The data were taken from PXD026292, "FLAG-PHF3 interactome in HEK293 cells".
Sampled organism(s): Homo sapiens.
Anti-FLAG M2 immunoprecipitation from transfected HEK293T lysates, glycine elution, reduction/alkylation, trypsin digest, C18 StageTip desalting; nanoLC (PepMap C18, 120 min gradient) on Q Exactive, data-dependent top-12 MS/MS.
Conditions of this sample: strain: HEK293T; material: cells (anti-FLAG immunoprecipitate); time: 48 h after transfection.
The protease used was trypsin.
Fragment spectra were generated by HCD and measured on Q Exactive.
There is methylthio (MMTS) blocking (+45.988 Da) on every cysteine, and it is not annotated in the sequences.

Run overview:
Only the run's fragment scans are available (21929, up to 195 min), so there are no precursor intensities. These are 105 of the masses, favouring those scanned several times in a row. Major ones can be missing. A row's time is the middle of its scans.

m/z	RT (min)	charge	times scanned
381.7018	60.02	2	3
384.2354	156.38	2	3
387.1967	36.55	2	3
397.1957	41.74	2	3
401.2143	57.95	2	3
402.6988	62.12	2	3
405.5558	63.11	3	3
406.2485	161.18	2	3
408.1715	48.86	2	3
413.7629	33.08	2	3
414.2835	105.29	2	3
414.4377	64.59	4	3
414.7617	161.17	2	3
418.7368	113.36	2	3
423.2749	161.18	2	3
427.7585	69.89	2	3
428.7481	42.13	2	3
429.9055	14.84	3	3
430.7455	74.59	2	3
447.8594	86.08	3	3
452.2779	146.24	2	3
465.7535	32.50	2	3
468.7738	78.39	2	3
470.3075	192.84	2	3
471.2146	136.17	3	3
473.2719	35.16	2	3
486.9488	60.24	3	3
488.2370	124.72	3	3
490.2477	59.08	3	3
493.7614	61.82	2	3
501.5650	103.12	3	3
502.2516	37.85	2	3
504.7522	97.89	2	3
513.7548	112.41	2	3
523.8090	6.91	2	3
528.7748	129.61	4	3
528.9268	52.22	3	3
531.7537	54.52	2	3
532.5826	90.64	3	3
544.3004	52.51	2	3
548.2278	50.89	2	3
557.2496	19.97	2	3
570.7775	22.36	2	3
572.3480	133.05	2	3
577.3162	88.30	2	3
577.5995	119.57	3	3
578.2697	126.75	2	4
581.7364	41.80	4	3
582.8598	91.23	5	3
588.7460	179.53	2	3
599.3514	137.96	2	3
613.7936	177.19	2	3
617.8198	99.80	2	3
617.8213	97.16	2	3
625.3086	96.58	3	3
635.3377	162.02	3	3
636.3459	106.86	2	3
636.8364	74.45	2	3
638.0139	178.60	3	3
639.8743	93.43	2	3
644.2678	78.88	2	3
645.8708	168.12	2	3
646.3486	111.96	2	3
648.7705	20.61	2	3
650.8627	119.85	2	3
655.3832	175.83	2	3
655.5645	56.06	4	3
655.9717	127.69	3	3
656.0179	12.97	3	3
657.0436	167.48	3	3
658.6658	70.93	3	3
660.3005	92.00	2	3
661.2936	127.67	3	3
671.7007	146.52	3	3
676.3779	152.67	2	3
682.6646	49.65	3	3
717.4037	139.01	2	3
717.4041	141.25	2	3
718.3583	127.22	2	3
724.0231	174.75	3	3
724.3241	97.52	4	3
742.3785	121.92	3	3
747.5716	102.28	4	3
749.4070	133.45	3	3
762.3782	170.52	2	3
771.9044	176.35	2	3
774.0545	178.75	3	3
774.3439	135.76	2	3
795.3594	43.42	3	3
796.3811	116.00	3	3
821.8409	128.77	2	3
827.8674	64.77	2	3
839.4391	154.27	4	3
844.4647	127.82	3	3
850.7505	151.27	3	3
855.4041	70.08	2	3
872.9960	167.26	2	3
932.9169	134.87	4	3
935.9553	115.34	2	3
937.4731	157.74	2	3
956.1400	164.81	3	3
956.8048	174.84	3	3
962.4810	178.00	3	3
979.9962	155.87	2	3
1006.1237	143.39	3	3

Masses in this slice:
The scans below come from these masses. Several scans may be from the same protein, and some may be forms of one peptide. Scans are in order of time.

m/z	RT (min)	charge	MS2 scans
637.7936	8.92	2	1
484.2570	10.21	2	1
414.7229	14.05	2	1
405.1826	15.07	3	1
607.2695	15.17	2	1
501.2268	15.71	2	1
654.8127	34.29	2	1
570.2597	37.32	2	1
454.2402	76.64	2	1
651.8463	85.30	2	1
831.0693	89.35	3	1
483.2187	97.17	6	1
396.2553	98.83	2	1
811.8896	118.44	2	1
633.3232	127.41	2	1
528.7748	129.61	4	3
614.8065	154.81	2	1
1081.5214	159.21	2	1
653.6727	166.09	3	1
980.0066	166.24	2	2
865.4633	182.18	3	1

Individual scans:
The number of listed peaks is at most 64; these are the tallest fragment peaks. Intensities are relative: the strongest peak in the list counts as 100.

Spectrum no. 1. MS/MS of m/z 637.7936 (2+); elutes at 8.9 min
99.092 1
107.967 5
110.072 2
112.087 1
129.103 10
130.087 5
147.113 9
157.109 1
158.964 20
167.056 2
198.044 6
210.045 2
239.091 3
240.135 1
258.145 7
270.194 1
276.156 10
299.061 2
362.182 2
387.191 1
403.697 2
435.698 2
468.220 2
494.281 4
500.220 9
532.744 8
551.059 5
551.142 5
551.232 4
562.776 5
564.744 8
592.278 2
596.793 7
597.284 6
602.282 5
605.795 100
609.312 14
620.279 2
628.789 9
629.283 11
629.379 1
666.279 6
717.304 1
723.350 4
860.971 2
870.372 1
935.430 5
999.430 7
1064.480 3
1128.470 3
Proposed peptides:
#1 RLSHDNM[Oxidation]EEK - very strong, 99%
Protein: Serine/threonine-protein phosphatase 1 regulatory subunit 10 (PPP1R10, Q96QC0)
Fragment assignments:
mz,ion
110.07,H immonium
112.09,R-NH3 immonium
129.10,y1-H2O
130.09,y1-NH3
147.11,y1
258.15,y2-H2O
270.19,b2
276.16,y2
362.18,b6(2+)
387.19,y3-H2O
435.70,b7(2+)
494.28,b4
500.22,b8(2+)
551.23,y9-NH3(2+)
564.74,b9(2+)
592.28,b5-NH3
602.28,y5-CH4SO
605.80,prec-CH4SO(2+)
609.31,b5
628.79,prec-H2O(2+)
629.28,prec-NH3(2+)
666.28,y5
717.30,y6-CH4SO
723.35,b6
935.43,b8-CH4SO
999.43,b8
1064.48,b9-CH4SO
1128.47,b9

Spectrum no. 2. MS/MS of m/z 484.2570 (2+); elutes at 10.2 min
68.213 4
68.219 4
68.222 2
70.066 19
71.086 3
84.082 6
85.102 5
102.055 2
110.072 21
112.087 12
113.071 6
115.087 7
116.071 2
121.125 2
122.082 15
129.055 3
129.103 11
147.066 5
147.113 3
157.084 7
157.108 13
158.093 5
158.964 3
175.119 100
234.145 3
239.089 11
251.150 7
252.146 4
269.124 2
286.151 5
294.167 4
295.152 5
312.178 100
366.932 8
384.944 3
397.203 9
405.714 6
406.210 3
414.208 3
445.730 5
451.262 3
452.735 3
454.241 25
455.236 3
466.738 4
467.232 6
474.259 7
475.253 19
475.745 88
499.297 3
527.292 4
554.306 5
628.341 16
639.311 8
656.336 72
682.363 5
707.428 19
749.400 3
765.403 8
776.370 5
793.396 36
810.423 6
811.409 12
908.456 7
Proposed peptides:
#1 REQLEHR - very strong, 99%
Protein: Angiomotin (AMOT, Q4VCS5) (or a close relative)
Fragment assignments:
mz,ion
102.06,E immonium
110.07,H immonium
112.09,R-NH3 immonium
157.11,y1-H2O
158.09,y1-NH3
175.12,y1
269.12,b2-NH3
286.15,b2
294.17,y2-H2O
295.15,y2-NH3
312.18,y2
397.20,b6(2+)
406.21,y6(2+)
414.21,b3
475.25,prec-H2O(2+)
475.75,prec-NH3(2+)
499.30,a4
527.29,b4
554.31,y4
628.34,a5
639.31,b5-NH3
656.34,b5
682.36,y5
765.40,a6
776.37,b6-NH3
793.40,b6
811.41,y6

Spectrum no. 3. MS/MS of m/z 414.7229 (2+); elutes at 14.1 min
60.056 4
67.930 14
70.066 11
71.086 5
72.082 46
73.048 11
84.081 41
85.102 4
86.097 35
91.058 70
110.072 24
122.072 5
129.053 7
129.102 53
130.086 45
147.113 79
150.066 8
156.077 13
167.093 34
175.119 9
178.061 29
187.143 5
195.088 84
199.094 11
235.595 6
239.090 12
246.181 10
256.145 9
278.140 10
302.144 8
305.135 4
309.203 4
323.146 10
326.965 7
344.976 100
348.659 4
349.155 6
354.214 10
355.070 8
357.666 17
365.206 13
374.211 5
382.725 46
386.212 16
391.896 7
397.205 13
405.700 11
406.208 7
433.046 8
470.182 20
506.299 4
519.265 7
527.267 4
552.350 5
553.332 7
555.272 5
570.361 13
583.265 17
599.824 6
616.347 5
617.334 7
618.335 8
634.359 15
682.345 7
Proposed peptides:
#1 GHQM[Oxidation]LVK - very strong, 99%
Protein: Calcium homeostasis endoplasmic reticulum protein (CHERP, Q8IWX8)
Fragment assignments:
mz,ion
72.08,V immonium
84.08,K-NH3 immonium
86.10,L/I immonium
110.07,H immonium
129.10,y1-H2O
130.09,y1-NH3
147.11,y1
167.09,a2
195.09,b2
235.60,b4(2+)
246.18,y2
305.14,b3-H2O
323.15,b3
354.21,y6-CH4SO(2+)
382.73,prec-CH4SO(2+)
386.21,y6(2+)
406.21,prec-NH3(2+)
470.18,b4
506.30,y4
519.27,b5-CH4SO
555.27,a5
570.36,y5-CH4SO
583.27,b5
617.33,y5-NH3
618.34,b6-CH4SO
634.36,y5

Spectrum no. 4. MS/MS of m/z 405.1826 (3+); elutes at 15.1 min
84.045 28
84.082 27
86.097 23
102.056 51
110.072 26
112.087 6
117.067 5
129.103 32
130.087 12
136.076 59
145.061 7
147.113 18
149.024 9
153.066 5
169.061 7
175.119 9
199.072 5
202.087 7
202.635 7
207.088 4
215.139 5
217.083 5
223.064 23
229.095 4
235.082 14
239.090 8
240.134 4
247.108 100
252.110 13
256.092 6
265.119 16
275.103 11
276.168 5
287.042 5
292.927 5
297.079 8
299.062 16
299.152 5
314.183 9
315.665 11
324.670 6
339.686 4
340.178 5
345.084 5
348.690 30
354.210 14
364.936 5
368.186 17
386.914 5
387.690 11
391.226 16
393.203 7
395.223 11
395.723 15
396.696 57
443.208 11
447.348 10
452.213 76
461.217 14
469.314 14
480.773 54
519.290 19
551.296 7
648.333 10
Proposed peptides:
#1 EYEGSEDTRK - very strong, 99%
Protein: Angiomotin (AMOT, Q4VCS5)
Fragment assignments:
mz,ion
84.05,E-H2O immonium
84.08,K-NH3 immonium
102.06,a1
112.09,R-NH3 immonium
129.10,y1-H2O
130.09,y1-NH3
136.08,Y immonium
147.11,y1
202.64,y3(2+)
265.12,a2
275.10,b2-H2O
315.67,y5-H2O(2+)
324.67,y5(2+)
368.19,y6(2+)
387.69,y7-H2O(2+)
396.70,y7(2+)
452.21,y8-H2O(2+)
461.22,y8(2+)
519.29,y4
648.33,y5

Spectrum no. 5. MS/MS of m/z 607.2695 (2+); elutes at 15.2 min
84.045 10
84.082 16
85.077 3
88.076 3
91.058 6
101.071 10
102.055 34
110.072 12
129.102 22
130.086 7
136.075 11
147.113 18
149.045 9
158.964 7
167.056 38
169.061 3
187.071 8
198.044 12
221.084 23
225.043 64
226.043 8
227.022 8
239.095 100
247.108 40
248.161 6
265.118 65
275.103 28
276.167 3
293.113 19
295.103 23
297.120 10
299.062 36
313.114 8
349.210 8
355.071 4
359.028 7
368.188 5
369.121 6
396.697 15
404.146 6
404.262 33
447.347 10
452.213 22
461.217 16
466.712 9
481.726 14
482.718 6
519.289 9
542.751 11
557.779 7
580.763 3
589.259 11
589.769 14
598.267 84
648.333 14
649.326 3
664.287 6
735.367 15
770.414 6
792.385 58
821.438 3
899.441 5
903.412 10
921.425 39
Same neutral mass as scan 4, at another charge and at about the same time. Shared peaks include scan 4's y1, y4, y5, y6(2+), y7(2+) and y8(2+).
Proposed peptides:
#1 EYEGSEDTRK - very strong, 99%
Protein: Angiomotin (AMOT, Q4VCS5)
Fragment assignments:
mz,ion
84.05,E-H2O immonium
84.08,K-NH3 immonium
102.06,a1
129.10,y1-H2O
130.09,y1-NH3
136.08,Y immonium
147.11,y1
169.06,internal EG-H2O
187.07,internal EG
265.12,a2
275.10,b2-H2O
293.11,b2
368.19,y6(2+)
396.70,y7(2+)
404.15,b3-H2O
404.26,y3
452.21,y8-H2O(2+)
461.22,y8(2+)
519.29,y4
542.75,y9(2+)
598.27,prec-H2O(2+)
648.33,y5
735.37,y6
792.39,y7
903.41,y8-H2O
921.43,y8

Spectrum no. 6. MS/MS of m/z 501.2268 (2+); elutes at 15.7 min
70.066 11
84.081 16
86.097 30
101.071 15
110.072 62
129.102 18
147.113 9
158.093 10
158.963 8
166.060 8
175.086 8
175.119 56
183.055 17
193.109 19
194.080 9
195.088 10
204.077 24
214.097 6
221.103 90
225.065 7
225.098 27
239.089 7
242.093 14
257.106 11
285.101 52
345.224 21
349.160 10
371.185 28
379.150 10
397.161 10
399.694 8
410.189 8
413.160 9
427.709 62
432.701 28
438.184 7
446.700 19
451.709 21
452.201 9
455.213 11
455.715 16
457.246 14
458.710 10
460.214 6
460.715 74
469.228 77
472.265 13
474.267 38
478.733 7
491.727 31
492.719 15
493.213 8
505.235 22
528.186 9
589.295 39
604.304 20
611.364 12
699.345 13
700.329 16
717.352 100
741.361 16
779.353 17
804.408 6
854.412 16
Proposed peptides:
#1 M[Oxidation]HQDEGLR - very strong, 99%
Protein: Angiomotin (AMOT, Q4VCS5)
Fragment assignments:
mz,ion
86.10,L/I immonium
101.07,Q immonium
110.07,H immonium
158.09,y1-NH3
175.12,y1
221.10,b2-CH4SO
257.11,a2
285.10,b2
345.22,y3
349.16,b3-CH4SO
413.16,b3
427.71,y7(2+)
469.23,prec-CH4SO(2+)
474.27,y4
492.72,prec-NH3(2+)
528.19,b4
589.30,y5
699.35,y6-H2O
700.33,y6-NH3
717.35,y6
854.41,y7

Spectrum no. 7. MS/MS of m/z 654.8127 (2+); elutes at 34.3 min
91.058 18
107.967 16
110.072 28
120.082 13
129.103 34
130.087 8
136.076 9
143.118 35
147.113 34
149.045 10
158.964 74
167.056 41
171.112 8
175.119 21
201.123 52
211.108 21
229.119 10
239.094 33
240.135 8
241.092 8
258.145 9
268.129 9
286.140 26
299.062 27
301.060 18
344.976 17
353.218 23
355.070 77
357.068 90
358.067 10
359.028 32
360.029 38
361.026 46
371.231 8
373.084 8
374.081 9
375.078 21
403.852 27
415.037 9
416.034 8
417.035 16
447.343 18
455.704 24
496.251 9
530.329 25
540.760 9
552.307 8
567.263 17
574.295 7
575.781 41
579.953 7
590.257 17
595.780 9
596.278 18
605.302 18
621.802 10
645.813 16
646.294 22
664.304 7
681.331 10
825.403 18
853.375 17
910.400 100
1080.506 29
Proposed peptides:
#1 EVGIGGDQGPHDK - very strong, 99%
Protein: DNA-binding protein RFX5 (RFX5, P48382)
Fragment assignments:
mz,ion
110.07,H immonium
129.10,y1-H2O
130.09,y1-NH3
147.11,y1
201.12,a2
211.11,b2-H2O
229.12,b2
258.15,a3
268.13,b3-H2O
286.14,b3
455.70,y9(2+)
496.25,y4
540.76,y11(2+)
645.81,prec-H2O(2+)
646.29,prec-NH3(2+)
664.30,y6-NH3
681.33,y6
853.38,y8
910.40,y9
1080.51,y11

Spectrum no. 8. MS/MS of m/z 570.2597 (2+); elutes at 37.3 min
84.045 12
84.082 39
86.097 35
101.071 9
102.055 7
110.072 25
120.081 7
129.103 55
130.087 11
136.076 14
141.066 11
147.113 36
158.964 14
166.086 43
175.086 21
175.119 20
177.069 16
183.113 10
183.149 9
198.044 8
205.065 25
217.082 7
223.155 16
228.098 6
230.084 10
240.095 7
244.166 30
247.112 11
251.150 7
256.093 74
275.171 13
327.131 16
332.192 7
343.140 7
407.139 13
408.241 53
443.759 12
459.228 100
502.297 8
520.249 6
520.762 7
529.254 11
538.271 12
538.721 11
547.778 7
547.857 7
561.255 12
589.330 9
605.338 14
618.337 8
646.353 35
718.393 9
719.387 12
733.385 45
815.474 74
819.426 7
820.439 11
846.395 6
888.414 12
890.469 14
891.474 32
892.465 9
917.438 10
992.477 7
Proposed peptides:
#1 M[Oxidation]GW[Oxidation]SGSGGLGAK - strong, 90%
Protein: Calcium homeostasis endoplasmic reticulum protein (CHERP, Q8IWX8)
Fragment assignments:
mz,ion
84.08,K-NH3 immonium
86.10,L/I immonium
129.10,y1-H2O
130.09,y1-NH3
141.07,b2-CH4SO
147.11,y1
177.07,a2
205.07,b2
275.17,y3
343.14,b3-CH4SO
407.14,b3
459.23,y10-H2O(2+)
502.30,y6
561.26,prec-H2O(2+)
589.33,y7
646.35,y8
733.39,y9
992.48,y11

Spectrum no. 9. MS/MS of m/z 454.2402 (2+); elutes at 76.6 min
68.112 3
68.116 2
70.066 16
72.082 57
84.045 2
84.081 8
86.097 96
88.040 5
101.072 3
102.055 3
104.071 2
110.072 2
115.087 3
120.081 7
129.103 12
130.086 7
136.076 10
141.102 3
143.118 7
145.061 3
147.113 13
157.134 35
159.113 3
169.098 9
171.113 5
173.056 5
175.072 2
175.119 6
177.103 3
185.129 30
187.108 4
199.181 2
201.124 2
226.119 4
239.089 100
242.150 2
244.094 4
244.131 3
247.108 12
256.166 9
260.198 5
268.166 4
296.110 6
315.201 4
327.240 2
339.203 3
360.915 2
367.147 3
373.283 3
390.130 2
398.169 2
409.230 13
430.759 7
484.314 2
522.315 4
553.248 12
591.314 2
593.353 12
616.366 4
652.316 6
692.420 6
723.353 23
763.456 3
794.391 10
Proposed peptides:
#1 LAAVVSACK - very strong, 99%
Protein: DNA-dependent protein kinase catalytic subunit (PRKDC, P78527)
Fragment assignments:
mz,ion
72.08,V immonium
84.08,K-NH3 immonium
86.10,L/I immonium
129.10,y1-H2O
130.09,y1-NH3
143.12,internal AV-CO
147.11,y1
157.13,a2
159.11,internal VS-CO
169.10,internal VS-H2O
171.11,internal AV
185.13,b2
187.11,internal VS
242.15,internal AAV
256.17,b3
296.11,y2
367.15,y3
553.25,y5
652.32,y6
723.35,y7
794.39,y8

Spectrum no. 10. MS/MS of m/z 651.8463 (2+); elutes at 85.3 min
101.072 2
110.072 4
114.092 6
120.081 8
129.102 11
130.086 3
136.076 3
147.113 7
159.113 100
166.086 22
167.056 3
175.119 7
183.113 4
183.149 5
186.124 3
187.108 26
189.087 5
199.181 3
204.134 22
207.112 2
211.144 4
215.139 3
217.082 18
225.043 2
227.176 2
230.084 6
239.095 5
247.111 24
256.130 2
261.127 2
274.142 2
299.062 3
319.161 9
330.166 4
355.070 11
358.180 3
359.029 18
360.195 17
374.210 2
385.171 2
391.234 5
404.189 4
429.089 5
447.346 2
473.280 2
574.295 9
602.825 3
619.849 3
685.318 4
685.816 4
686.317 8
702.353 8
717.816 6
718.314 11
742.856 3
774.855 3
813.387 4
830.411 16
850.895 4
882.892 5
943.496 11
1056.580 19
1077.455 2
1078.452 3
Proposed peptides:
#1 VM[Oxidation]LLQQGLNDR - very strong, 99%
Protein: Condensin complex subunit 3 (NCAPG, Q9BPX3)
Fragment assignments:
mz,ion
101.07,Q immonium
175.12,y1
183.11,b2-CH4SO
247.11,b2
360.20,b3
374.21,internal M[Oxidation]LL
404.19,y3
473.28,b4
574.30,y5
619.85,prec-CH4SO(2+)
702.35,y6
813.39,y7-NH3
830.41,y7
943.50,y8
1056.58,y9

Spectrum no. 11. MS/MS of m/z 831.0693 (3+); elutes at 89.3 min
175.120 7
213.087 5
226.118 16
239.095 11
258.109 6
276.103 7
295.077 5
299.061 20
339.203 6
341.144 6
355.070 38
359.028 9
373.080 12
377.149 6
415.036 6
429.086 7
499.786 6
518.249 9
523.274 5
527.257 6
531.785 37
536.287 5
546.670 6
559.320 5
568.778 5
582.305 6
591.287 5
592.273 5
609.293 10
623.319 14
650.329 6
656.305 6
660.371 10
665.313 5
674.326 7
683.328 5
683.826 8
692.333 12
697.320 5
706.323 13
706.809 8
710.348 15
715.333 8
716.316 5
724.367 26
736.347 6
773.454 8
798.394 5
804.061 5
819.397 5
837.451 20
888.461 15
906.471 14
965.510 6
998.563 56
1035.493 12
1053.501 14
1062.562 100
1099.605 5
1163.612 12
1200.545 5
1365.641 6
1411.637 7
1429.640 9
Proposed peptides:
#1 EQTLHTPVMM[Dioxidation]QTPQLTSTIM[Oxidation]R - weak, 55%
#2 EQTLHTPVM[Dioxidation]MQTPQLTSTIM[Oxidation]R - very weak, 35%
The peaks do not settle the modification site.
Protein: Cohesin subunit SA-2 (STAG2, Q8N3U4)
Fragment assignments for the leading candidate:
mz,ion
175.12,y1
226.12,internal PQ
258.11,b2
295.08,internal MM[Dioxidation]
339.20,internal PQL
341.14,b3-H2O
499.79,y9-CH4SO(2+)
523.27,y9-NH3(2+)
531.79,y9(2+)
536.29,y4
559.32,y5-CH4SO
582.31,y10(2+)
591.29,b5-H2O
592.27,b5-NH3
623.32,y5
660.37,y6-CH4SO
692.33,b6-H2O
706.32,b12-H2O(2+)
706.81,b12-NH3(2+)
710.35,b6
715.33,b12(2+)
724.37,y6
773.45,y7-CH4SO
837.45,y7
888.46,b8-H2O
906.47,b8
965.51,y8
998.56,y9-CH4SO
1062.56,y9
1099.61,y10-CH4SO
1163.61,y10
1200.55,b10
1411.64,b12-H2O
1429.64,b12

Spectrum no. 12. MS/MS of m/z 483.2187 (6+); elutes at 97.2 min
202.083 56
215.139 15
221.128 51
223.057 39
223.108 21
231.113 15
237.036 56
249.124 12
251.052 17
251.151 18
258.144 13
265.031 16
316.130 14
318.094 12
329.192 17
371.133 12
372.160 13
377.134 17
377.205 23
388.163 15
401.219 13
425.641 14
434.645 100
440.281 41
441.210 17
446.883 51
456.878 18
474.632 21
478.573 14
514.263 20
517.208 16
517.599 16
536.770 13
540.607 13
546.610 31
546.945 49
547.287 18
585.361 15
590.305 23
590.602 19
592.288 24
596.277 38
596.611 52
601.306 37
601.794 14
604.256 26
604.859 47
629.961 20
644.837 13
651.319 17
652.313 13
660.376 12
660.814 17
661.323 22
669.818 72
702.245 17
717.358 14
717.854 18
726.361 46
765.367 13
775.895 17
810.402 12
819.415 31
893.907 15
Proposed peptides:
#1 SNWEAGNTFTCSVLHEGLHNHHTEK - very strong, 99%
Fragment assignments:
mz,ion
202.08,b2
249.12,y4-NH3(2+)
258.14,y2-H2O
371.13,b3-NH3
377.21,y3
388.16,b3
446.88,y11(3+)
514.26,y4
517.21,b4
517.60,y13(3+)
536.77,y9(2+)
546.61,y14(3+)
546.95,y14(3+)+i
592.29,y10-H2O(2+)
596.28,y15(3+)
596.61,y15(3+)+i
629.96,y16(3+)
651.32,y5
660.81,y11-H2O(2+)
669.82,y11(2+)
717.36,y12-H2O(2+)
717.85,y12-NH3(2+)
726.36,y12(2+)
765.37,y6
775.90,y13(2+)
810.40,y14-H2O(2+)
819.42,y14(2+)
893.91,y15(2+)

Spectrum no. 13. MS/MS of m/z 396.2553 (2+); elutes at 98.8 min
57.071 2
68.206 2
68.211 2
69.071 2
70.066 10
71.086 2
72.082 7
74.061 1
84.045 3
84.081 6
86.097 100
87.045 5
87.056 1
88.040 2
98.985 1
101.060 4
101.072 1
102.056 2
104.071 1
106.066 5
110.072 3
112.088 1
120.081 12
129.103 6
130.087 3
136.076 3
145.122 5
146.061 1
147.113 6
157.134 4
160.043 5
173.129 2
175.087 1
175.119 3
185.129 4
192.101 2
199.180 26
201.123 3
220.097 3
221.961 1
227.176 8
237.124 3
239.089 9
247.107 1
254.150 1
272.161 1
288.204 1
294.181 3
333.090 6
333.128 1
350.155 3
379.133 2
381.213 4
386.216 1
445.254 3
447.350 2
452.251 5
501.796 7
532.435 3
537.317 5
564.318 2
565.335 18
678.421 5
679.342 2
Proposed peptides:
#1 LLLASFK - very strong, 99%
Protein: Syntaxin-8 (STX8, Q9UNK0)
Fragment assignments:
mz,ion
84.08,K-NH3 immonium
86.10,L/I immonium
120.08,F immonium
129.10,y1-H2O
130.09,y1-NH3
147.11,y1
157.13,internal LA-CO
185.13,internal LA
199.18,a2
227.18,b2
254.15,internal LAS-H2O
272.16,internal LAS
294.18,y2
381.21,y3
452.25,y4
565.34,y5
678.42,y6

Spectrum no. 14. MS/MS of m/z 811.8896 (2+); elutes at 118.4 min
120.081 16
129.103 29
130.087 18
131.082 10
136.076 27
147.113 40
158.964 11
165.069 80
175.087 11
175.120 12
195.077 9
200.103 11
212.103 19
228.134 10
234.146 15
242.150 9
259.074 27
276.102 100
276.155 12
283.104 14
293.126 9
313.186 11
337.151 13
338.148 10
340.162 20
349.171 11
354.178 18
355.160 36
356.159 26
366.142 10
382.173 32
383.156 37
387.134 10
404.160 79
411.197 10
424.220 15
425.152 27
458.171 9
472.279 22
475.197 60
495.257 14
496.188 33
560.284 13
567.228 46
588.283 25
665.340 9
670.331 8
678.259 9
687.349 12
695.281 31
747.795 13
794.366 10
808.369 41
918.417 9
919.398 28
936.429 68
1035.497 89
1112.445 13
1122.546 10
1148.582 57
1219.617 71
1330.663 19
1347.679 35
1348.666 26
Proposed peptides:
#1 M[Oxidation]QQALVQLQAACEK - very strong, 99%
Protein: Angiomotin (AMOT, Q4VCS5)
Fragment assignments:
mz,ion
129.10,y1-H2O
130.09,y1-NH3
147.11,y1
200.10,internal QA
212.10,b2-CH4SO
228.13,internal VQ
242.15,internal QL
259.07,b2-NH3
276.10,b2
276.16,y2
313.19,internal QAL
340.16,b3-CH4SO
387.13,b3-NH3
404.16,b3
411.20,b4-CH4SO
425.15,y3
458.17,b4-NH3
475.20,b4
496.19,y4
560.28,a5
567.23,y5
588.28,b5
665.34,y12-H2O(2+)
678.26,y6-NH3
687.35,b6
695.28,y6
808.37,y7
918.42,y8-H2O
919.40,y8-NH3
936.43,y8
1035.50,y9
1148.58,y10
1219.62,y11
1347.68,y12

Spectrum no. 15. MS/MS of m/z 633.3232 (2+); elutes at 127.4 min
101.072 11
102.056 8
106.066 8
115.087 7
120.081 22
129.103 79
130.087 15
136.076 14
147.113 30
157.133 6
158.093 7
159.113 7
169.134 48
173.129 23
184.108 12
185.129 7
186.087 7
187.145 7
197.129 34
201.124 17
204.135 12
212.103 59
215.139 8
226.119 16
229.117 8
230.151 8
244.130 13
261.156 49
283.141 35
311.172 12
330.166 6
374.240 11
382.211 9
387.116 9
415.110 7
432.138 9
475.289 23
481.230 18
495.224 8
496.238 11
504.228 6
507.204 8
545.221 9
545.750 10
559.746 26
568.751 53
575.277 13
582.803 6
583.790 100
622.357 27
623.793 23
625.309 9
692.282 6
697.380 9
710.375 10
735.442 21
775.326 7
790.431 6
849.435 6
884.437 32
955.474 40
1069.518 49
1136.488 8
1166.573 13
Proposed peptides:
#1 VPNACLFTINK - very strong, 99%
Protein: DNA-directed RNA polymerase II subunit RPB11-b2 (POLR2J3, Q9H1A7) (or a close relative)
Fragment assignments:
mz,ion
120.08,F immonium
129.10,y1-H2O
130.09,y1-NH3
147.11,y1
158.09,internal NA-CO
169.13,a2
184.11,internal PN-CO
186.09,internal NA
187.15,internal TI-CO
197.13,b2
212.10,internal PN
215.14,internal TI
244.13,y2-NH3
261.16,y2
283.14,internal PNA
311.17,b3
374.24,y3
382.21,b4
432.14,internal PNAC
475.29,y4
545.22,internal PNACL
575.28,y10-NH3(2+)
583.79,y10(2+)
622.36,y5
735.44,y6
884.44,y7
955.47,y8
1069.52,y9
1166.57,y10

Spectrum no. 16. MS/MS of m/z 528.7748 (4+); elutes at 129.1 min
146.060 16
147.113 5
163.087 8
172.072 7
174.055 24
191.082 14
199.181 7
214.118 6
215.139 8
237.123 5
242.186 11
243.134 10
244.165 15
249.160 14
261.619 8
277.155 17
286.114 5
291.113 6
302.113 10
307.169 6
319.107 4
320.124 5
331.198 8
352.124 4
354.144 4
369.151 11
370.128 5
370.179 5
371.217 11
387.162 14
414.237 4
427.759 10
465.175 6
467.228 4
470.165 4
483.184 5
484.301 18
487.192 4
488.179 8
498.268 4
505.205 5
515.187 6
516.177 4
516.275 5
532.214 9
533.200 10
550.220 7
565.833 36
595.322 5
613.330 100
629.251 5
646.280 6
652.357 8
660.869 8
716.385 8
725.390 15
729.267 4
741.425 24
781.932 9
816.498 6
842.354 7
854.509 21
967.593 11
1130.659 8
Proposed peptides: no confident match

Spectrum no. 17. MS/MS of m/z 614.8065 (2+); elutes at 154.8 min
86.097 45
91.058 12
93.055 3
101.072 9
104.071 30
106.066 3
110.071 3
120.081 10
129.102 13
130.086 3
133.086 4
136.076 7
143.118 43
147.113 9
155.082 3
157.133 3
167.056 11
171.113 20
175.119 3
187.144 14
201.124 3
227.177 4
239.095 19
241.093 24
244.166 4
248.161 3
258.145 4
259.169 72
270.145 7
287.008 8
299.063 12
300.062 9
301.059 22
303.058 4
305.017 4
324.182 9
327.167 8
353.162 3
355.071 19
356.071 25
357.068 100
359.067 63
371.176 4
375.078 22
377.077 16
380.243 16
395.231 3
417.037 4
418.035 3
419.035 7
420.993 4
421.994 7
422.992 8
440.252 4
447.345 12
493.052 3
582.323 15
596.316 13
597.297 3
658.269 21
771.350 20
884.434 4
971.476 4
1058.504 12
Proposed peptides:
#1 GLSSLLCNFTK - very strong, 99%
Protein: DNA-dependent protein kinase catalytic subunit (PRKDC, P78527)
Fragment assignments:
mz,ion
86.10,L/I immonium
120.08,F immonium
129.10,y1-H2O
130.09,y1-NH3
143.12,a2
147.11,y1
171.11,b2
248.16,y2
258.15,b3
327.17,b4-H2O
395.23,y3
440.25,b5-H2O
658.27,y5
771.35,y6
884.43,y7
971.48,y8
1058.50,y9

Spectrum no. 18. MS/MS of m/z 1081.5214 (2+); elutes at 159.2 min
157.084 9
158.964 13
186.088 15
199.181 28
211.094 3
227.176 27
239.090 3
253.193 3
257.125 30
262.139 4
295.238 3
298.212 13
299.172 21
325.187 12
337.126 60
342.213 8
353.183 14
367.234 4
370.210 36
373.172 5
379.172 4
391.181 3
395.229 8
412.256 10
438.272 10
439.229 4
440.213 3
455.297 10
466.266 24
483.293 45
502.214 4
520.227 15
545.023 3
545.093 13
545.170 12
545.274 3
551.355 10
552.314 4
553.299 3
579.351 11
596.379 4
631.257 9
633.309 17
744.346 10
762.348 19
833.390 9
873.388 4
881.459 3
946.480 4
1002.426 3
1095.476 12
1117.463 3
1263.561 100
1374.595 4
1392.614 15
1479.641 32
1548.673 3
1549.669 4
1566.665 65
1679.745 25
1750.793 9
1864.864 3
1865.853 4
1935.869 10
Proposed peptides:
#1 IIANALSSEPACLAEIEEDK - very strong, 99%
Protein: DNA-dependent protein kinase catalytic subunit (PRKDC, P78527)
Fragment assignments:
mz,ion
186.09,internal AN
199.18,a2
227.18,b2
257.13,internal ANA
262.14,y2
298.21,b3
299.17,internal IAN
370.21,internal IANA
373.17,y3-H2O
391.18,y3
395.23,b4-NH3
412.26,b4
455.30,a5
466.27,b5-NH3
483.29,b5
502.21,y4-H2O
520.23,y4
579.35,b6-NH3
596.38,b6
631.26,internal PACLAE
633.31,y5
744.35,y6-H2O
762.35,y6
833.39,y7
881.46,b9-H2O
946.48,y8
1095.48,y9
1263.56,y11
1374.60,y12-H2O
1392.61,y12
1479.64,y13
1548.67,y14-H2O
1549.67,y14-H2O+i
1566.67,y14
1679.75,y15
1750.79,y16
1864.86,y17
1865.85,y17+i
1935.87,y18

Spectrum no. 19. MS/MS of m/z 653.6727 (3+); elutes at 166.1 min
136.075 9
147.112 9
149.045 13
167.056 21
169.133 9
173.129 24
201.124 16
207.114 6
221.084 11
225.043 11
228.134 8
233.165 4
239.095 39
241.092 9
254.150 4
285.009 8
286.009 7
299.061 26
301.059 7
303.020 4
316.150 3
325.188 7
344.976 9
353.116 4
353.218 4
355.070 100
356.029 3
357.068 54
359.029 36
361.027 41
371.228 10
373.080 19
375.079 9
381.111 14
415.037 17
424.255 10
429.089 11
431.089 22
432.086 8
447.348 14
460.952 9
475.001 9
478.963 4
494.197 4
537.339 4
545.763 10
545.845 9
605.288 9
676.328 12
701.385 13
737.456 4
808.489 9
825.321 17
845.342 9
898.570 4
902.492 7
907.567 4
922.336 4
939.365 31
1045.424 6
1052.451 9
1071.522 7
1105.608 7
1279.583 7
Proposed peptides:
#1 ISLGLPVGAVINCADNTGAK - very strong, 99%
Protein: Large ribosomal subunit protein uL14 (RPL23, P62829)
Fragment assignments:
mz,ion
147.11,y1
173.13,a2
201.12,b2
353.22,b4-H2O
371.23,b4
605.29,y6
676.33,y7
737.46,b8
808.49,b9
825.32,y8
907.57,b10
922.34,y9-NH3
939.37,y9
1052.45,y10
1279.58,y13

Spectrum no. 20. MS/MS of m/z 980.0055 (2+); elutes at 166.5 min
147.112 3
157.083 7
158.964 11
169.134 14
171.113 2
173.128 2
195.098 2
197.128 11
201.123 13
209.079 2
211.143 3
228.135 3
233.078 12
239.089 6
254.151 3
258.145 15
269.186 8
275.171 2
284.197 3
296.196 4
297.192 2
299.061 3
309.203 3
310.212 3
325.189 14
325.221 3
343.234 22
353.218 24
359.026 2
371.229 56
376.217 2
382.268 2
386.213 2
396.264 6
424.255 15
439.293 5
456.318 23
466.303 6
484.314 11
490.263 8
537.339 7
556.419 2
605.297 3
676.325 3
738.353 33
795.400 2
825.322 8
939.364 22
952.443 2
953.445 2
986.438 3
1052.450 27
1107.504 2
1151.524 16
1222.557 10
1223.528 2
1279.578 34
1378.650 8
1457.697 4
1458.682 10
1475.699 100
The same neutral mass as scan 19, in a different charge state and at about the same time. Shared peaks include scan 19's b2, b4, y1, y7, y8, y9, y10 and y13.
Proposed peptides:
#1 ISLGLPVGAVINCADNTGAK - very strong, 99%
Protein: Large ribosomal subunit protein uL14 (RPL23, P62829)
Fragment assignments:
mz,ion
147.11,y1
169.13,internal PV-CO
171.11,internal LG
173.13,a2
197.13,internal PV
201.12,b2
211.14,internal LP
228.14,internal IN
254.15,internal PVG
258.15,y3-NH3
275.17,y3
284.20,internal LGL
296.20,b3-H2O
310.21,internal LPV
325.19,internal PVGA
343.23,a4
353.22,b4-H2O
371.23,b4
376.22,y4
424.26,internal PVGAV
456.32,a5
466.30,b5-H2O
484.31,b5
490.26,y5
537.34,internal PVGAVI
676.33,y7
738.35,y15(2+)
825.32,y8
939.36,y9
1052.45,y10
1151.52,y11
1222.56,y12
1279.58,y13
1378.65,y14
1457.70,y15-H2O
1458.68,y15-NH3
1475.70,y15

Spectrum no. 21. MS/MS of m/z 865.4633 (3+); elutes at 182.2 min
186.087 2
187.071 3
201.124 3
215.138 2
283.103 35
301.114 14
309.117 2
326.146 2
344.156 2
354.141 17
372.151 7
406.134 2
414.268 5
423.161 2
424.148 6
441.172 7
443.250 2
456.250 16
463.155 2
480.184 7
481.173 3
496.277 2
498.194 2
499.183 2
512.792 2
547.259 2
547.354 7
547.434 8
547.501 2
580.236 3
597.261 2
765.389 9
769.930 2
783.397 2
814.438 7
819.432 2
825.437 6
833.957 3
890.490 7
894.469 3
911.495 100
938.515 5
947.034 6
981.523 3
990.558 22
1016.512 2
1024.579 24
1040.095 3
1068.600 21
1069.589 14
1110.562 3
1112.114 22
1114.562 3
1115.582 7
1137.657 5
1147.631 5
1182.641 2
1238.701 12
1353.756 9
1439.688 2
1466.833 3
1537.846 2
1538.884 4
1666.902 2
Proposed peptides:
#1 EGNASGVSLLEALDTILPPTRPTDK - very strong, 99%
Protein: Elongation factor 1-alpha 2 (EEF1A2, Q05639)
Fragment assignments:
mz,ion
186.09,internal NA
187.07,b2
201.12,internal SL
215.14,internal TI
283.10,b3-H2O
301.11,b3
344.16,a4
354.14,b4-H2O
372.15,b4
441.17,b5-H2O
443.25,internal SLLE
456.25,y8(2+)
498.19,b6-H2O
499.18,b6-NH3
512.79,y9(2+)
597.26,b7-H2O
814.44,y7
825.44,y15-NH3(2+)
833.96,y15(2+)
890.49,y16(2+)
894.47,y8-NH3
911.50,y8
938.52,y17-NH3(2+)
947.03,y17(2+)
990.56,y18(2+)
1024.58,y9
1040.10,y19(2+)
1068.60,y20(2+)
1110.56,b12-H2O
1112.11,y21(2+)
1137.66,y10
1147.63,y22(2+)
1238.70,y11
1353.76,y12
1439.69,b15-H2O
1466.83,y13
1537.85,y14
1666.90,y15

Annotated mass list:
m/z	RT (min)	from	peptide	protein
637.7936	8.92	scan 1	RLSHDNM[Oxidation]EEK	PPP1R10
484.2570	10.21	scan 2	REQLEHR	AMOT (or a close relative)
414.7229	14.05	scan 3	GHQM[Oxidation]LVK	CHERP
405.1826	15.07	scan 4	EYEGSEDTRK	AMOT
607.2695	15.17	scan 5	EYEGSEDTRK	AMOT
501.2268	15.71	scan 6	M[Oxidation]HQDEGLR	AMOT
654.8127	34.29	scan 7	EVGIGGDQGPHDK	RFX5
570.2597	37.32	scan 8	M[Oxidation]GW[Oxidation]SGSGGLGAK	CHERP
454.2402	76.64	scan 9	LAAVVSACK	PRKDC
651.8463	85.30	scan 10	VM[Oxidation]LLQQGLNDR	NCAPG
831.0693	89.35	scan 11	EQTLHTPVMM[Dioxidation]QTPQLTSTIM[Oxidation]R (site uncertain)	STAG2
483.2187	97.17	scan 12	SNWEAGNTFTCSVLHEGLHNHHTEK	-
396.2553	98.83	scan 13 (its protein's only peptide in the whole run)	LLLASFK	STX8 (rests on one peptide)
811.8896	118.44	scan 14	M[Oxidation]QQALVQLQAACEK	AMOT
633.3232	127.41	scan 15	VPNACLFTINK	POLR2J3 (or a close relative)
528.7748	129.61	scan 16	unknown	-
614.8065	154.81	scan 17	GLSSLLCNFTK	PRKDC
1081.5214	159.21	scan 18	IIANALSSEPACLAEIEEDK	PRKDC
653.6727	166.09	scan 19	ISLGLPVGAVINCADNTGAK	RPL23
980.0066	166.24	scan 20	ISLGLPVGAVINCADNTGAK	RPL23
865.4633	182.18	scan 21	EGNASGVSLLEALDTILPPTRPTDK	EEF1A2

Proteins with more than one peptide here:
- Scans 2, 4, 5, 6 and 14: 4 peptides of Angiomotin (AMOT, Q4VCS5). These scans cover residues 157-164, 526-535 and 606-626 of its 1084 residues. 1 of the peptides could also come from a close relative.
- Scans 3 and 8: 2 peptides of Calcium homeostasis endoplasmic reticulum protein (CHERP, Q8IWX8). These scans cover residues 845-863 of its 916 residues.
- Scans 9, 17 and 18: 3 peptides of DNA-dependent protein kinase catalytic subunit (PRKDC, P78527). These scans cover residues 226-236, 1448-1456 and 3336-3355 of its 4128 residues.